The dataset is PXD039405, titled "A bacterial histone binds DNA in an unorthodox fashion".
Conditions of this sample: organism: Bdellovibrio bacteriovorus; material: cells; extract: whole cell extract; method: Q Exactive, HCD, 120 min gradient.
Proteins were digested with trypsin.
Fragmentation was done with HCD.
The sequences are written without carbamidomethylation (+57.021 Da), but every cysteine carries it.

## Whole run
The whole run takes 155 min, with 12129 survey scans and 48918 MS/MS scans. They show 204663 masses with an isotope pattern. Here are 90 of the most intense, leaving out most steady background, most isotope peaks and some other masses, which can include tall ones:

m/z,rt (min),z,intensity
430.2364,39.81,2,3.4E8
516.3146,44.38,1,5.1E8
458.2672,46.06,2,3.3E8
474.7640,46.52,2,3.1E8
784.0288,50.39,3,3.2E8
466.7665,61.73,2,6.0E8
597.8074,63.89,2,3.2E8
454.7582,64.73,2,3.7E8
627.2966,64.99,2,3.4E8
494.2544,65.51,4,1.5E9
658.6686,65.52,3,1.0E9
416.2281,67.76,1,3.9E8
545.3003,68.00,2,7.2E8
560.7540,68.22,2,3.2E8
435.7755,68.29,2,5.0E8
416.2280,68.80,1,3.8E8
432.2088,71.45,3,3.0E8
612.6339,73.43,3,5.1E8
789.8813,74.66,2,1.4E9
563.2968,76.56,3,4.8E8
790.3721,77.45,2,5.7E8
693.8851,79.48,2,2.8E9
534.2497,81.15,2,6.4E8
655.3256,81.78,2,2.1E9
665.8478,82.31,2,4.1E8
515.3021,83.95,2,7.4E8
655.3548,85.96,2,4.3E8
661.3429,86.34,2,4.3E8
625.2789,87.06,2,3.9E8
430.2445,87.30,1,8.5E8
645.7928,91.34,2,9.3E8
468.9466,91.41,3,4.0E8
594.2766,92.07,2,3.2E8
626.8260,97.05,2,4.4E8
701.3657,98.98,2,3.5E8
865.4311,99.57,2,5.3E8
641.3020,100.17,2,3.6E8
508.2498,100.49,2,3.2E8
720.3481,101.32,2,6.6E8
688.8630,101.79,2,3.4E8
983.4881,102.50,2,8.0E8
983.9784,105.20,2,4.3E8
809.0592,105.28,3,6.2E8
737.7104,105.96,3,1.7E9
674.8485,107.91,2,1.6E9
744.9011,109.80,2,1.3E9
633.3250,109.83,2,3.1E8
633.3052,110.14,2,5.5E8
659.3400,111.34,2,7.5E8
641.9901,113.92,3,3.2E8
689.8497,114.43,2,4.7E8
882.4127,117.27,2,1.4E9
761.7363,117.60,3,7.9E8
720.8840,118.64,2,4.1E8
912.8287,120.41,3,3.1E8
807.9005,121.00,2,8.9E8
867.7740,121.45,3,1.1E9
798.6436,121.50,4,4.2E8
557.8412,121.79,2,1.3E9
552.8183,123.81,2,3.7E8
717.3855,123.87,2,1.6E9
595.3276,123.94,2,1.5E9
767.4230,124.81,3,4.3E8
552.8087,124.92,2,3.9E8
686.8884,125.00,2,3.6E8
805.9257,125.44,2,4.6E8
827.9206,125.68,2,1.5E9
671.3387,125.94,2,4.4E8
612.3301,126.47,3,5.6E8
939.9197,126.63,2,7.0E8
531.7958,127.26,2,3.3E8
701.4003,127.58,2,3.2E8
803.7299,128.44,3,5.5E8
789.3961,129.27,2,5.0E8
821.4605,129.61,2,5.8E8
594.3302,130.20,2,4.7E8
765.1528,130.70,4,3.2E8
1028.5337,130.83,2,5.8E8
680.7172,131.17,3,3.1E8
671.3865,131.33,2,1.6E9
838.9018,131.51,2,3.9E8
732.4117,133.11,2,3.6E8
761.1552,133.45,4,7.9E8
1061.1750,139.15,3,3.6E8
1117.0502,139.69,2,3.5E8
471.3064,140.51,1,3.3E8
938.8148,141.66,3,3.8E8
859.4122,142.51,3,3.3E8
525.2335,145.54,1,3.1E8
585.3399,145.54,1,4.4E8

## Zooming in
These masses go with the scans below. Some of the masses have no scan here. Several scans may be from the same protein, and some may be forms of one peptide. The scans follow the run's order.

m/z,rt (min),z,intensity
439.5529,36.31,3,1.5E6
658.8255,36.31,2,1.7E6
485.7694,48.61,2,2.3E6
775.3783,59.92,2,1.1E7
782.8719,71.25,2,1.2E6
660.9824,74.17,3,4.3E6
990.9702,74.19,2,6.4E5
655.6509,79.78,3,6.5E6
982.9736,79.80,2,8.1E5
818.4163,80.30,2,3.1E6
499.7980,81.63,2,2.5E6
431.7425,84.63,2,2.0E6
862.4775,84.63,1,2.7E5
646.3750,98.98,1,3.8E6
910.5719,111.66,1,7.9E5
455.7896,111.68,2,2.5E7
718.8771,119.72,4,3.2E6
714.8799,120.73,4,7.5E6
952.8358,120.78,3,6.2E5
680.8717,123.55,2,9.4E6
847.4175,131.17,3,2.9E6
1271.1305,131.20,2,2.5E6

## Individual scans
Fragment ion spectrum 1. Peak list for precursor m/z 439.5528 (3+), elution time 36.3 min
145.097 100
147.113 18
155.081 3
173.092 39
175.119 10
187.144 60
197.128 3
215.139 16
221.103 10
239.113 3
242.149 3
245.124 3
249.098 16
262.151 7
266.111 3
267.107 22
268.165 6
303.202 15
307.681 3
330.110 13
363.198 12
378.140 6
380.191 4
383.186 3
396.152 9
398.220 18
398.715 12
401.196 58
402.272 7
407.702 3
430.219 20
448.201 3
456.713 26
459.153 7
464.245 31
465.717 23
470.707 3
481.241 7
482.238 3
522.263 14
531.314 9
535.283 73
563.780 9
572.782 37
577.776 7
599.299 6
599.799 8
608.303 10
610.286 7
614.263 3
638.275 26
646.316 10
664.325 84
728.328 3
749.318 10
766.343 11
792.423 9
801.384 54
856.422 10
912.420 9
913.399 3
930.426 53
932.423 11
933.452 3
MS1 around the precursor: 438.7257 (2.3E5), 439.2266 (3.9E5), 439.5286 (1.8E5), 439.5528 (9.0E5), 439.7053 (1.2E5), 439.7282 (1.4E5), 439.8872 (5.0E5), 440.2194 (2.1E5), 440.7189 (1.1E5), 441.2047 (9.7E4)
Peak labels:
  145.097 a2
  155.081 b2-H2O
  173.092 b2
  175.119 y1
  187.144 TI-CO internal
  197.128 TI-H2O internal
  215.139 TI internal
  239.113 EH-CO internal
  245.124 y2-NH3
  249.098 EH-H2O internal
  262.151 y2
  267.107 EH internal
  363.198 y3
  378.140 EHE-H2O internal
  380.191 IEH internal
  396.152 EHE internal
  401.196 y7++
  456.713 y8-H2O++
  464.245 y4
  465.717 y8++
  481.241 TIEH internal
  522.263 y9++
  535.283 y5
  563.780 y10-H2O++
  572.782 y10++
  599.299 y11-H2O++
  599.799 y11-H2O++ isotope
  608.303 y11++
  646.316 y6-H2O
  664.325 y6
  801.384 y7
  912.420 y8-H2O
  913.399 y8-NH3
  930.426 y8
Suggested sequence: TATIEHEATTSR (70%); else TATLEHEATTSR (25%)
Source protein: ABC transporter permease (sufB, Q6MRA6)

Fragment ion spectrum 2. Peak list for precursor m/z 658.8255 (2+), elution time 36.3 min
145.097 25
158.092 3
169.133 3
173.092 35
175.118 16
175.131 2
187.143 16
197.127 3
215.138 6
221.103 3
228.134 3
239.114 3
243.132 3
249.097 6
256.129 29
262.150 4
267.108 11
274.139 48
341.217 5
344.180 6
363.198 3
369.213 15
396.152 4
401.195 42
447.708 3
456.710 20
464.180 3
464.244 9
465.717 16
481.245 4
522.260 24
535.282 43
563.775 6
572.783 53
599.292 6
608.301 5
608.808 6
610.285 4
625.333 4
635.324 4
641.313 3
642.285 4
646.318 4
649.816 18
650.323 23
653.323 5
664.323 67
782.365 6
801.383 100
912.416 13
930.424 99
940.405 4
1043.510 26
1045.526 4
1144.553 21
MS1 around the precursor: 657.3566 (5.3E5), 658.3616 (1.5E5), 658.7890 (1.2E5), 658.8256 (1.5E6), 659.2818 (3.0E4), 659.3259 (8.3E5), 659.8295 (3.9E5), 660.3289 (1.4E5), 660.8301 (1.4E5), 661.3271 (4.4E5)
Peak labels:
  145.097 a2
  158.092 y1-NH3
  173.092 b2
  175.118 y1
  187.143 TI-CO internal
  197.127 TI-H2O internal
  215.138 TI internal
  239.114 EH-CO internal
  243.132 IE internal
  249.097 EH-H2O internal
  256.129 b3-H2O
  262.150 y2
  267.108 EH internal
  274.139 b3
  344.180 TIE internal
  363.198 y3
  369.213 b4-H2O
  396.152 EHE internal
  401.195 y7++
  456.710 y8-H2O++
  464.244 y4
  465.717 y8++
  522.260 y9++
  535.282 y5
  563.775 y10-H2O++
  572.783 y10++
  599.292 y11-H2O++
  608.301 y11++
  608.808 y11++ isotope
  625.333 a6
  646.318 y6-H2O
  649.816 prec-H2O++
  650.323 prec-H2O++ isotope
  653.323 b6
  664.323 y6
  782.365 b7
  801.383 y7
  912.416 y8-H2O
  930.424 y8
  1043.510 y9
  1144.553 y10
Suggested sequence: TATIEHEATTSR (70%); else TATLEHEATTSR (25%)
Source protein: ABC transporter permease (sufB, Q6MRA6)

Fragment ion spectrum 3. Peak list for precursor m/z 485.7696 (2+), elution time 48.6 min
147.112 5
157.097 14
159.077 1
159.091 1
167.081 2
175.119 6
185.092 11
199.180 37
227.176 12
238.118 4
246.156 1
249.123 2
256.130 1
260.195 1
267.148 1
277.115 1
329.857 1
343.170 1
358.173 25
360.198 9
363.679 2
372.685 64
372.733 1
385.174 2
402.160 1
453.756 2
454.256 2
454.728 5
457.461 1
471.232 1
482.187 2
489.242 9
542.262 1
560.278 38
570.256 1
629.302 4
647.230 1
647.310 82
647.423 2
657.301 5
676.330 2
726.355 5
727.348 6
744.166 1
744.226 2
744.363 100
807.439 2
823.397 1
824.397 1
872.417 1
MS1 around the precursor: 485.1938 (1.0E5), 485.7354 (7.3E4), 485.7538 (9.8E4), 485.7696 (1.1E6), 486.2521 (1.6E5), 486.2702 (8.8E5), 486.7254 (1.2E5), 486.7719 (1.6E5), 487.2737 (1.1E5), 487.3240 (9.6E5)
Peak labels:
  157.097 PS-CO internal
  159.077 SA internal
  167.081 PS-H2O internal
  175.119 y1
  185.092 PS internal
  199.180 a2
  227.176 b2
  238.118 PSA-H2O internal
  246.156 y2
  256.130 PSA internal
  343.170 y3-NH3
  360.198 y3
  363.679 y7-H2O++
  372.685 y7++
  385.174 PSAE internal
  402.160 SAEN internal
  471.232 y4-H2O
  489.242 y4
  542.262 y5-H2O
  560.278 y5
  570.256 PSAENA internal
  629.302 y6-H2O
  647.310 y6
  726.355 y7-H2O
  744.363 y7
Suggested sequence: ILPSAENAR (99%)
Source protein: ABC transporter permease (sufB, Q6MRA6)

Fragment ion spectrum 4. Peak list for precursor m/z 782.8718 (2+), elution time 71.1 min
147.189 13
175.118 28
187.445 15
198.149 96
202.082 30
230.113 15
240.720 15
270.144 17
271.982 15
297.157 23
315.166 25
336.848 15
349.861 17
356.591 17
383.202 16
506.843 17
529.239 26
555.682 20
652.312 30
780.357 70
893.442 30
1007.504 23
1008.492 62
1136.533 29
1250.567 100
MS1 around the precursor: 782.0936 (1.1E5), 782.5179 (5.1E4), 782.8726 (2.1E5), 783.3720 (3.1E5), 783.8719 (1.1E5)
Peak labels:
  175.118 y1
  202.082 b2
  297.157 b3-H2O
  315.166 b3
  652.312 y5
  780.357 y6
  893.442 y7
  1007.504 y8
  1136.533 y9
  1250.567 y10
Suggested sequence: NSLNENLQQDYAR (99%)
Source protein: Oligopeptide ABC transporter, permease protein (oppB, Q6MJQ9)

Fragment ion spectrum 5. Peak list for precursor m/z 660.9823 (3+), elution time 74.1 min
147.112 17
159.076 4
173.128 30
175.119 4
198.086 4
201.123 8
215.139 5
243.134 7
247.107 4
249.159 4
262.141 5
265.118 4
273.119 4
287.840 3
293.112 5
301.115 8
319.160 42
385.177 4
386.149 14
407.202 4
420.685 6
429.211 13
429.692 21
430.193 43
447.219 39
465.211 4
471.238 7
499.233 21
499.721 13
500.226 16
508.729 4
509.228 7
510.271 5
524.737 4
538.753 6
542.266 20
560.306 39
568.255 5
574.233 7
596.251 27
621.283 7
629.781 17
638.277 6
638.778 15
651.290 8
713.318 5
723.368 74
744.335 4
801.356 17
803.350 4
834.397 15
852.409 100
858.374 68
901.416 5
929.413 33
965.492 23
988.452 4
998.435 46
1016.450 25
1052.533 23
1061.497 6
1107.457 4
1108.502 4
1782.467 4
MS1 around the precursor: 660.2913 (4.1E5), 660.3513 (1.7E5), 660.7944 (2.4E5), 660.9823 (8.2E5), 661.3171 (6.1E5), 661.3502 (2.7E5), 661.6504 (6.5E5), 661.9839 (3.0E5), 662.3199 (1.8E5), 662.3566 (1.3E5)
Peak labels:
  147.112 y1
  159.076 TG internal
  173.128 IS-CO internal
  201.123 IS internal
  215.139 LE-CO internal
  243.134 LE internal
  262.141 y2
  265.118 EY-CO internal
  273.119 TGGG internal
  293.112 EY internal
  301.115 QGD internal
  319.160 y3
  386.149 b3
  420.685 b9-H2O++
  429.211 y4-H2O
  429.692 b9++
  430.193 y4-NH3
  447.219 y4
  465.211 b10++
  471.238 a4
  499.233 b4
  499.721 b11-H2O++
  508.729 b11++
  560.306 y5
  568.255 b5-H2O
  723.368 y6
  744.335 b7
  801.356 b8
  834.397 y7-H2O
  852.409 y7
  858.374 b9
  901.416 a10
  929.413 b10
  965.492 y8
  988.452 a11
  998.435 b11-H2O
  1016.450 b11
  1052.533 y9
Suggested sequence: M[Oxidation]THISTGGGASLEYLQGDK (99%)
Source protein: Phosphoglycerate kinase (pgk, P62410)

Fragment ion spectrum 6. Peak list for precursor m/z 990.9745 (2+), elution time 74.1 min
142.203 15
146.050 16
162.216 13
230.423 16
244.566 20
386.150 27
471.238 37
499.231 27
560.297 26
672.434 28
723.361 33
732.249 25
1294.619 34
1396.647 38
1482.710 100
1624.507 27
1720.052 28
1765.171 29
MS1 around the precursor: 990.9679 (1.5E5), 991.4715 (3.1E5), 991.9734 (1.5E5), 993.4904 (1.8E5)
The same neutral mass as scan 5, in a different charge state and at about the same time. Shared peaks include that scan's b3, b4, y5 and y6.
Peak labels:
  386.150 b3
  471.238 a4
  499.231 b4
  560.297 y5
  723.361 y6
  1294.619 y13
  1482.710 y15
Suggested sequence: M[Oxidation]THISTGGGASLEYLQGDK (90%)
Source protein: Phosphoglycerate kinase (pgk, P62410)

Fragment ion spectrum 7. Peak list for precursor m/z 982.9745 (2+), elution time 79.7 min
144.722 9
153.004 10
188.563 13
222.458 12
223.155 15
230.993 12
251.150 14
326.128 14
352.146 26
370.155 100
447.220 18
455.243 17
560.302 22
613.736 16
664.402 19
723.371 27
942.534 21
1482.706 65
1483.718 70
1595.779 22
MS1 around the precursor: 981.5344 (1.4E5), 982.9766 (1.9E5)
Compared with scan 5, the neutral mass is about 15.99 Da lighter. Shared peaks include that scan's y4, y5 and y6. Shifted by that mass: that scan's b3 to 370.155.
Peak labels:
  223.155 HI-CO internal
  251.150 HI internal
  352.146 b3-H2O
  370.155 b3
  447.220 y4
  560.302 y5
  723.371 y6
  1482.706 y15
  1483.718 y15 isotope
  1595.779 y16
Suggested sequence: MTHISTGGGASLEYLQGDK (90%)
Source protein: Phosphoglycerate kinase (pgk, P62410)

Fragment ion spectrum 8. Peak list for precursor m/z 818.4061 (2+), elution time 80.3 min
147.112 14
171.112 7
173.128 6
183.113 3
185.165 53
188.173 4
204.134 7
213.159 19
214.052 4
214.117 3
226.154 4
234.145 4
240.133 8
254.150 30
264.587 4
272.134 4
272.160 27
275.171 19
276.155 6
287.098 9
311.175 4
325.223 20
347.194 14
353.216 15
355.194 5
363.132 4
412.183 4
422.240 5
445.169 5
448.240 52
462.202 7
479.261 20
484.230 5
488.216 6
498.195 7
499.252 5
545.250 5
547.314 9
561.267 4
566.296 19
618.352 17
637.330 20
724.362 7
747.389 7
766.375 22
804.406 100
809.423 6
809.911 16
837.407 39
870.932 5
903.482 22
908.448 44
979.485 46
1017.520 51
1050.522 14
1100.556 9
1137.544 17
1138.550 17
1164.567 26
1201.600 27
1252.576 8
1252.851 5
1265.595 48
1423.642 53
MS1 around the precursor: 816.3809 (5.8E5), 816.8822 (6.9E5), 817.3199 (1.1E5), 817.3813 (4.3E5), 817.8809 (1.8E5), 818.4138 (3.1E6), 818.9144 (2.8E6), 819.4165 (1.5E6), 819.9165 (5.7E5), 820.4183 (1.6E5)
Peak labels:
  147.112 y1
  185.165 a2
  204.134 y2
  213.159 b2
  214.117 VGG internal
  275.171 y3
  287.098 GGGD internal
  422.240 y4
  479.261 y5
  499.252 b6
  566.296 y6
  637.330 y7
  766.375 y8
  837.407 y9
  908.448 y10
  979.485 y11
  1050.522 y12
  1137.544 y13
  1138.550 y13 isotope
  1252.576 y14
  1423.642 y17
Suggested sequence: IVGGGDSAAAAEASGFAGK (99%)
Source protein: Phosphoglycerate kinase (pgk, P62410)

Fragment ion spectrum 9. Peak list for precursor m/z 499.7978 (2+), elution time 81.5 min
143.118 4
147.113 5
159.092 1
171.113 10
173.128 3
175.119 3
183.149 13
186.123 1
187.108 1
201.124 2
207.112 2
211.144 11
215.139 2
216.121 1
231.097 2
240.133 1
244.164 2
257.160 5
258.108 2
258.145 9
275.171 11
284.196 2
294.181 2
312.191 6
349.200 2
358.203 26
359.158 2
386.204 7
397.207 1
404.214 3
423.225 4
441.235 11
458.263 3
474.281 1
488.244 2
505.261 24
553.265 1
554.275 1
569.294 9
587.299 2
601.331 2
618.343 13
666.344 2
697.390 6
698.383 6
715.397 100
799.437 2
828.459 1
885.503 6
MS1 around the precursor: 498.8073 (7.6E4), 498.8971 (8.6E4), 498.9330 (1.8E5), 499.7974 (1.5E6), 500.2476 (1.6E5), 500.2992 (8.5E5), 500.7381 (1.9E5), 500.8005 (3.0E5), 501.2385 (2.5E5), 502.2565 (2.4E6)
Peak labels:
  143.118 a2
  147.113 y1
  171.113 b2
  183.149 IP-CO internal
  211.144 IP internal
  215.139 LT internal
  231.097 TE internal
  257.160 y2-H2O
  258.108 EQ internal
  258.145 y2-NH3
  275.171 y2
  284.196 b3
  294.181 PLT-H2O internal
  312.191 PLT internal
  349.200 y6-H2O++
  358.203 y6++
  359.158 TEQ internal
  386.204 y3-H2O
  404.214 y3
  441.235 PLTE internal
  505.261 y4
  569.294 PLTEQ internal
  618.343 y5
  697.390 y6-H2O
  715.397 y6
  885.503 y8
Suggested sequence: LGIPLTEQK (99%)
Source protein: ABC transporter permease (sufB, Q6MRA6)

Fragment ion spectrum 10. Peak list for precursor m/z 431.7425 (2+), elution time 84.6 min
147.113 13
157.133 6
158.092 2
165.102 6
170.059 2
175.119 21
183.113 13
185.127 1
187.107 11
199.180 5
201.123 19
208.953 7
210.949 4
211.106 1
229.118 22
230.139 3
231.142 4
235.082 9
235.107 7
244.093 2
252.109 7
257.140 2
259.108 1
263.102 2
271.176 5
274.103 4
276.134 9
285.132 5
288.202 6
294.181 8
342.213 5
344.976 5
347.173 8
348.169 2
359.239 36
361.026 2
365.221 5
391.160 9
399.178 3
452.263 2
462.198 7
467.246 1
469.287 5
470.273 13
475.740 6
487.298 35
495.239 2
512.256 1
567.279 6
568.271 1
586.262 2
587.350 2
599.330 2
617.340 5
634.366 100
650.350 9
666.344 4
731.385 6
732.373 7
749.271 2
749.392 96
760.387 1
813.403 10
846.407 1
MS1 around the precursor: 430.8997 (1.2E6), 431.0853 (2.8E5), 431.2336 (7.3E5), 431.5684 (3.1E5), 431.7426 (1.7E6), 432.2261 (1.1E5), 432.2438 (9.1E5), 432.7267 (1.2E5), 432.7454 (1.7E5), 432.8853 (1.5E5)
Peak labels:
  157.133 AI-CO internal
  158.092 y1-NH3
  175.119 y1
  185.127 AI internal
  201.123 a2
  211.106 b2-H2O
  229.118 b2
  235.107 DF-CO internal
  263.102 DF internal
  271.176 y2-NH3
  276.134 FQ internal
  288.202 y2
  342.213 y3-NH3
  347.173 FQA internal
  359.239 y3
  391.160 DFQ internal
  462.198 DFQA internal
  469.287 y4-H2O
  470.273 y4-NH3
  487.298 y4
  617.340 y5-NH3
  634.366 y5
  731.385 y6-H2O
  732.373 y6-NH3
  749.392 y6
Suggested sequence: IDFQAIR (99%)
Source protein: ABC transporter permease (sufB, Q6MRA6)

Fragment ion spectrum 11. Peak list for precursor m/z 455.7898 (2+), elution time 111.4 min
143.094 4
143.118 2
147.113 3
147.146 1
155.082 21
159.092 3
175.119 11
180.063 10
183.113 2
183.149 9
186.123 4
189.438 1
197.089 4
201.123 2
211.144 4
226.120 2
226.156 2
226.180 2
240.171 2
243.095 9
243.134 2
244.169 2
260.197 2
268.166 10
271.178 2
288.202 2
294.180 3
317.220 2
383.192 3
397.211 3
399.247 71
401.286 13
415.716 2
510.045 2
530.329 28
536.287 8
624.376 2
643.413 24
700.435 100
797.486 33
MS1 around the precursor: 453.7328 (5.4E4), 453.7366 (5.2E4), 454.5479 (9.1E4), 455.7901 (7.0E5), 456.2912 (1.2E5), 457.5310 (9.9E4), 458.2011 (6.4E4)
Peak labels:
  155.082 PG internal
  175.119 y1
  183.149 a2
  211.144 b2
  240.171 a3
  243.134 LE internal
  268.166 b3
  271.178 y2-NH3
  288.202 y2
  397.211 PGLE internal
  399.247 y7++
  401.286 y3
  530.329 y4
  643.413 y5
  700.435 y6
  797.486 y7
Suggested sequence: LPGLEILR (99%)
Source protein: Phosphoglycerate kinase (pgk, P62410)

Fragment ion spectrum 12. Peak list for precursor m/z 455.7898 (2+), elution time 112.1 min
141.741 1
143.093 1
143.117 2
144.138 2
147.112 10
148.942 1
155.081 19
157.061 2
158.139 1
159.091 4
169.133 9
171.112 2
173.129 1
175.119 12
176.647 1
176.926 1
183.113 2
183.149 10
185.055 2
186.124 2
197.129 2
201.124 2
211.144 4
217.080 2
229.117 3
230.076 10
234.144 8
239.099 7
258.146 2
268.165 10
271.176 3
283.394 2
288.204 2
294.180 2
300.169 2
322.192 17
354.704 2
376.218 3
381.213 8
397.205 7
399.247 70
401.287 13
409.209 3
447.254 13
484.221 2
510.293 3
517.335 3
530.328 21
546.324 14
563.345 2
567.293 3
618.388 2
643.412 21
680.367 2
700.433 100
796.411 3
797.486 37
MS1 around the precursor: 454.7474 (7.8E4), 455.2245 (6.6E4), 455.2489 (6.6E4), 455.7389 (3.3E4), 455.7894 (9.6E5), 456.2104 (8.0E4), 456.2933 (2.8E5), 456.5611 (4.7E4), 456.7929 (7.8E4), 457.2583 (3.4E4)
The same precursor as scan 11. Recurring here: that scan's y1, y2, y3, y4, y5, y6, y7 and y7++.
Peak labels:
  143.117 GL-CO internal
  155.081 PG internal
  171.112 GL internal
  175.119 y1
  183.149 a2
  211.144 b2
  268.165 b3
  271.176 y2-NH3
  288.204 y2
  397.205 PGLE internal
  399.247 y7++
  401.287 y3
  510.293 b5
  530.328 y4
  643.412 y5
  700.433 y6
  797.486 y7
Suggested sequence: LPGLEILR (99%)
Source protein: Phosphoglycerate kinase (pgk, P62410)

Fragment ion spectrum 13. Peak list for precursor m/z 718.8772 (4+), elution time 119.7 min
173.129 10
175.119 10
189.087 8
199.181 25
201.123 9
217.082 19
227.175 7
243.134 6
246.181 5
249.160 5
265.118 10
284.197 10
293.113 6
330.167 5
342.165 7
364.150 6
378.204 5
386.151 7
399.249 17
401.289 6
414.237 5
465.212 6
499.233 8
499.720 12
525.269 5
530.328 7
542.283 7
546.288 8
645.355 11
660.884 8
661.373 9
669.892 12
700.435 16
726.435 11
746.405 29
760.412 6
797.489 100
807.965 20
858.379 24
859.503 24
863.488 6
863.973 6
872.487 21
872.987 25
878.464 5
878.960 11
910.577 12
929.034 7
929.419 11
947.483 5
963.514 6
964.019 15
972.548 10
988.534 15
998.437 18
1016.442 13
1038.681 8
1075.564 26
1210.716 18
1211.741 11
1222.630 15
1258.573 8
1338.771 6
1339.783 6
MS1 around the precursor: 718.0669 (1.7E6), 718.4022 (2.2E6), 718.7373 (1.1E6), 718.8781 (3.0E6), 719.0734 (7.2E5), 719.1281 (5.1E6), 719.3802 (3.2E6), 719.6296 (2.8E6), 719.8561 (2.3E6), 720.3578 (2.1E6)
Against scan 5, the neutral mass is about 891.55 Da heavier. The peaks in common include that scan's b3, b4, b9, b10, b10++ and b11. Shifted by that mass: scan 5's y1 to 1038.681 (y9 here), y3 to 1210.716 (y11 here), y4 to 1338.771 (y12 here).
Peak labels:
  173.129 IS-CO internal
  175.119 y1
  189.087 ST internal
  199.181 IL-CO internal
  201.123 IS internal
  227.175 IL internal
  243.134 LE internal
  265.118 EY-CO internal
  293.113 EY internal
  330.167 SLE internal
  386.151 b3
  399.249 y7++
  401.289 y3
  414.237 GDKL internal
  465.212 b10++
  499.233 b4
  499.720 b11-H2O++
  530.328 y4
  660.884 y12-H2O++
  661.373 y12-NH3++
  669.892 y12++
  700.435 y6
  726.435 y13++
  797.489 y7
  807.965 y14++
  858.379 b9
  863.488 y15-H2O++
  863.973 y15-NH3++
  872.487 y15++
  872.987 y15++ isotope
  910.577 y8
  929.034 y16++
  929.419 b10
  964.019 y17-NH3++
  972.548 y17++
  998.437 b11-H2O
  1016.442 b11
  1038.681 y9
  1210.716 y11
  1258.573 b13
  1338.771 y12
  1339.783 y12 isotope
Suggested sequence: M[Oxidation]THISTGGGASLEYLQGDKLPGLEILR (99%)
Source protein: Phosphoglycerate kinase (pgk, P62410)
Likely interfering peptide: SEFSELTVELER (2+, m/z 719.86): b2 217.082, b3 364.150, y4 546.288, y5 645.355, y6 746.405, y8 988.534, y9 1075.564, y10 1222.630

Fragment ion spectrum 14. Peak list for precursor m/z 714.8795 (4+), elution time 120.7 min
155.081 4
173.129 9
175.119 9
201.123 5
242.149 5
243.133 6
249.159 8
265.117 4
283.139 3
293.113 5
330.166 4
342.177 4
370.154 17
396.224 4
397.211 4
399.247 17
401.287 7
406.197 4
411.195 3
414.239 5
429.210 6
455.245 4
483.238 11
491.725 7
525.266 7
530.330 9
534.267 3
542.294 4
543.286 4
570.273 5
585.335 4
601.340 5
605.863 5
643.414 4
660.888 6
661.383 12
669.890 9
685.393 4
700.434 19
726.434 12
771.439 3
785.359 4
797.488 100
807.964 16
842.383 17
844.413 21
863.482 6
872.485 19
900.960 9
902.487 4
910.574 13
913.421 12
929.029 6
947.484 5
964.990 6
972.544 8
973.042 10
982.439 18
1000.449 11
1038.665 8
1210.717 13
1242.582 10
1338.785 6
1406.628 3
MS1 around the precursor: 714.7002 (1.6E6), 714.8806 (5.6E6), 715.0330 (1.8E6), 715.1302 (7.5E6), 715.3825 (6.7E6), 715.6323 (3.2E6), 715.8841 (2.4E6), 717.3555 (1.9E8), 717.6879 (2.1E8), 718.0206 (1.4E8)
Relative to scan 13, this peptide measures about 15.99 Da lighter. The peaks in common include that scan's y11, y12, y12++, y13++, y14++, y15++, y16++ and y17++. Shifted by that mass: scan 13's b3 to 370.154, b4 to 483.238, b9 to 842.383, b10 to 913.421, b11 to 1000.449.
Peak labels:
  155.081 PG internal
  173.129 IS-CO internal
  175.119 y1
  201.123 IS internal
  242.149 LQ internal
  243.133 LE internal
  265.117 EY-CO internal
  293.113 EY internal
  330.166 SLE internal
  370.154 b3
  397.211 PGLE internal
  399.247 y7++
  401.287 y3
  406.197 LEY internal
  429.210 QGDK internal
  455.245 a4
  483.238 b4
  491.725 b11-H2O++
  530.330 y4
  570.273 b5
  605.863 y11++
  643.414 y5
  660.888 y12-H2O++
  661.383 y12-NH3++
  669.890 y12++
  700.434 y6
  726.434 y13++
  785.359 b8
  797.488 y7
  807.964 y14++
  842.383 b9
  863.482 y15-H2O++
  872.485 y15++
  910.574 y8
  913.421 b10
  929.029 y16++
  972.544 y17++
  973.042 y17++ isotope
  982.439 b11-H2O
  1000.449 b11
  1038.665 y9
  1210.717 y11
  1242.582 b13
  1338.785 y12
Suggested sequence: MTHISTGGGASLEYLQGDKLPGLEILR (99%)
Source protein: Phosphoglycerate kinase (pgk, P62410)

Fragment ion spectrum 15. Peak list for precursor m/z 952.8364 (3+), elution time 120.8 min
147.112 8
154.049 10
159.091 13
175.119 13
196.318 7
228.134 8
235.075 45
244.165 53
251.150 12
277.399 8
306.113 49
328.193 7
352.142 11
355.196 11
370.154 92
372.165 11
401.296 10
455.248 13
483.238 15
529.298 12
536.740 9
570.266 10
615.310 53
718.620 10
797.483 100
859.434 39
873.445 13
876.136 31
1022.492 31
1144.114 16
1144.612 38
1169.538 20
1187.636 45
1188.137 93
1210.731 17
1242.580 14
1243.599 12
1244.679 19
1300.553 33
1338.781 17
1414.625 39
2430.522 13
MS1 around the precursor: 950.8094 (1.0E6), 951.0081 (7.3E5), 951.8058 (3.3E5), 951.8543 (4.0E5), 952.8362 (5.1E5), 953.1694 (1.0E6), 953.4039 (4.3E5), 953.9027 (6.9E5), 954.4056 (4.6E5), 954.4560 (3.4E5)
The same neutral mass as scan 14, in a different charge state and at about the same time. Recurring here: scan 14's b3, b4, b5, b13, y1, y7, y11 and y12.
Peak labels:
  175.119 y1
  352.142 b3-H2O
  370.154 b3
  483.238 b4
  570.266 b5
  797.483 y7
  1144.114 y22++
  1144.612 y22++ isotope
  1187.636 y23++
  1188.137 y23++ isotope
  1210.731 y11
  1242.580 b13
  1338.781 y12
Suggested sequence: MTHISTGGGASLEYLQGDKLPGLEILR (90%)
Source protein: Phosphoglycerate kinase (pgk, P62410)

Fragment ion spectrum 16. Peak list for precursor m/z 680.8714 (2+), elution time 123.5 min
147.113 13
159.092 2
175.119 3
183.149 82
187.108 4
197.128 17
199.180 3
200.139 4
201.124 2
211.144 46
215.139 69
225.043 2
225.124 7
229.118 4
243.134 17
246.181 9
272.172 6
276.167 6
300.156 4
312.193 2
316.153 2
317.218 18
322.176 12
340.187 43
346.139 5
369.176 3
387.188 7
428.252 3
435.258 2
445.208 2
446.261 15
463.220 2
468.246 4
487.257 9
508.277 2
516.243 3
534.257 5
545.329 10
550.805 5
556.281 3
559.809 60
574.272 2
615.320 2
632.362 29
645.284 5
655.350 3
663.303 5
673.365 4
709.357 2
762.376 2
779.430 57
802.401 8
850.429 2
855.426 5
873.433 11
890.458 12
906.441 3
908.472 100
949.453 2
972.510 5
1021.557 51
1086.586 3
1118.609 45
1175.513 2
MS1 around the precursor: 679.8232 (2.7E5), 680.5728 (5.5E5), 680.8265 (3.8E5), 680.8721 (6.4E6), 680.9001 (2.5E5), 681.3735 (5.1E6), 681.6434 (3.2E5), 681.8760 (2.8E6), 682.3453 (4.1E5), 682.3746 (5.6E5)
Peak labels:
  147.113 y1
  183.149 LP-CO internal
  187.108 SV internal
  201.124 VE-CO internal
  211.144 LP internal
  215.139 a2
  225.124 b2-H2O
  229.118 VE internal
  243.134 b2
  246.181 y2
  300.156 VEA internal
  312.193 a3
  317.218 y3
  322.176 b3-H2O
  340.187 b3
  387.188 SVEA internal
  428.252 y4-H2O
  435.258 b4-H2O
  446.261 y4
  463.220 EFSV internal
  487.257 PLEF internal
  545.329 y5
  550.805 y10-H2O++
  559.809 y10++
  632.362 y6
  779.430 y7
  890.458 y8-H2O
  908.472 y8
  1021.557 y9
  1118.609 y10
Suggested sequence: ELPLEFSVEAVK (99%)
Source protein: ABC transporter permease (sufB, Q6MRA6)

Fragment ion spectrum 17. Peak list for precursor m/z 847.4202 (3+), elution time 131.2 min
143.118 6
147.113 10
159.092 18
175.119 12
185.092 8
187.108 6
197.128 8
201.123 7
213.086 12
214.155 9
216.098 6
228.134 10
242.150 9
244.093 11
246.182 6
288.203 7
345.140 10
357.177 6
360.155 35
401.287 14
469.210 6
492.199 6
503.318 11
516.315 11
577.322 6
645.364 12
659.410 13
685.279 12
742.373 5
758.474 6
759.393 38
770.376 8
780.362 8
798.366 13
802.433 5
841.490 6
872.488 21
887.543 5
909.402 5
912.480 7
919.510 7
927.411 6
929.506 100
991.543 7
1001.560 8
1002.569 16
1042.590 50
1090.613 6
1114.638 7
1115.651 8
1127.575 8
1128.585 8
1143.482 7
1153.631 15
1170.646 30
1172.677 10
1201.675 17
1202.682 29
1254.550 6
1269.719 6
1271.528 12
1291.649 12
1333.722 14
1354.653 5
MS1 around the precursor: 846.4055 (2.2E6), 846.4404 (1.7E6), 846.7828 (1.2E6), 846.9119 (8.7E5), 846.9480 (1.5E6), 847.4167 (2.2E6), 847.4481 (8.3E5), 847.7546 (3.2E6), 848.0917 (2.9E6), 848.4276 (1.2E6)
Peak labels:
  175.119 y1
  214.155 QL-CO internal
  216.098 DQ-CO internal
  228.134 QV internal
  242.150 QL internal
  244.093 DQ internal
  288.203 y2
  345.140 TDQ internal
  357.177 LNE internal
  401.287 y3
  469.210 b4
  516.315 y4
  577.322 y10-NH3++
  645.364 y5
  685.279 b6
  742.373 y6-NH3
  759.393 y6
  770.376 a7
  780.362 b7-H2O
  798.366 b7
  872.488 y7
  909.402 b8-H2O
  912.480 y8-NH3
  927.411 b8
  929.506 y8
  1042.590 y9
  1143.482 b10
  1153.631 y10-NH3
  1170.646 y10
  1269.719 y11
  1271.528 b11
Suggested sequence: YGFTTDIETDQVQLGLNEDIIR (99%)
Source protein: ABC transporter permease (sufB, Q6MRA6)
Likely interfering peptide: DPFMSIDQVGVGSLVK (2+, m/z 846.44): y1 147.113, b2 213.086, y2 246.182, b3 360.155, y5 503.318, y7 659.410, y8 758.474, y10 1001.560, y12 1201.675

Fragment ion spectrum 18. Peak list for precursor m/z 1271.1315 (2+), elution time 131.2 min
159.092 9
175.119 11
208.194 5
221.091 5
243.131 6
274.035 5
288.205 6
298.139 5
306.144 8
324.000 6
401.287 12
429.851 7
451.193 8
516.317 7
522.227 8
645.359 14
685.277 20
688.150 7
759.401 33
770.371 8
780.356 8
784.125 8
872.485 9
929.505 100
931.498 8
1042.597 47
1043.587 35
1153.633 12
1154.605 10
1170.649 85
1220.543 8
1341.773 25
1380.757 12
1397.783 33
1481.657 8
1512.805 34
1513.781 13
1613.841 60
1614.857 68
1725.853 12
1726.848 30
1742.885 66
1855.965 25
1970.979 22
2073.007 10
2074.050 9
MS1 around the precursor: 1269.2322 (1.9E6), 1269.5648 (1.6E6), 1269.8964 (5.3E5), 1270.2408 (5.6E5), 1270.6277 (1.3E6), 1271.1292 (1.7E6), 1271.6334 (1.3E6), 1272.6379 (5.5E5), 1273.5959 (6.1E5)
Peak labels:
  175.119 y1
  221.091 b2
  288.205 y2
  306.144 GFT internal
  401.287 y3
  451.193 b4-H2O
  516.317 y4
  645.359 y5
  685.277 b6
  759.401 y6
  780.356 b7-H2O
  872.485 y7
  929.505 y8
  1042.597 y9
  1153.633 y10-NH3
  1170.649 y10
  1380.757 y12-NH3
  1397.783 y12
  1481.657 b13-NH3
  1512.805 y13
  1613.841 y14
  1614.857 y14 isotope
  1725.853 y15-NH3
  1726.848 y15-NH3 isotope
  1742.885 y15
  1855.965 y16
  1970.979 y17
Suggested sequence: YGFTTDIETDQVQLGLNEDIIR isolated at M+1 (99%)
Source protein: ABC transporter permease (sufB, Q6MRA6)

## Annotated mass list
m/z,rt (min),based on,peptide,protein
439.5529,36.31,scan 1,TATIEHEATTSR (I or L uncertain),sufB
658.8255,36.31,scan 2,TATIEHEATTSR (I or L uncertain),sufB
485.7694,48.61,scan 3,ILPSAENAR,sufB
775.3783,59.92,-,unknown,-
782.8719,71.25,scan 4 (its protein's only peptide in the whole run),NSLNENLQQDYAR,oppB (rests on one peptide)
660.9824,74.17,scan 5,M[Oxidation]THISTGGGASLEYLQGDK,pgk
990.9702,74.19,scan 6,M[Oxidation]THISTGGGASLEYLQGDK,pgk
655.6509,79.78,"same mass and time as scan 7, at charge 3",MTHISTGGGASLEYLQGDK,pgk
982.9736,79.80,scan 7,MTHISTGGGASLEYLQGDK,pgk
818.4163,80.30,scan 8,IVGGGDSAAAAEASGFAGK,pgk
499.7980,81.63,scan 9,LGIPLTEQK,sufB
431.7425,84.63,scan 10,IDFQAIR,sufB
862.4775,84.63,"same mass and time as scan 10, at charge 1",IDFQAIR,sufB
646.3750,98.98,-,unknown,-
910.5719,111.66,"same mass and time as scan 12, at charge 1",LPGLEILR,pgk
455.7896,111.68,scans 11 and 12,LPGLEILR,pgk
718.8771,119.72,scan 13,M[Oxidation]THISTGGGASLEYLQGDKLPGLEILR,pgk
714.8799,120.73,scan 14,MTHISTGGGASLEYLQGDKLPGLEILR,pgk
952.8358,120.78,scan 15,MTHISTGGGASLEYLQGDKLPGLEILR,pgk
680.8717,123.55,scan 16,ELPLEFSVEAVK,sufB
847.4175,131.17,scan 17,YGFTTDIETDQVQLGLNEDIIR,sufB
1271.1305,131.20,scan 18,YGFTTDIETDQVQLGLNEDIIR isolated at M+1,sufB

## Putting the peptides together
- Scans 1, 2, 3, 9, 10, 16, 17 and 18: 6 peptides of ABC transporter permease (sufB, Q6MRA6). These scans cover residues 18-39, 78-84, 116-124, 382-390, 418-429 and 463-474 of its 485 residues.
- Scans 5, 6, 7, 8, 11, 12, 13, 14 and 15: 4 peptides of Phosphoglycerate kinase (pgk, P62410). These scans cover residues 352-397 of its 401 residues.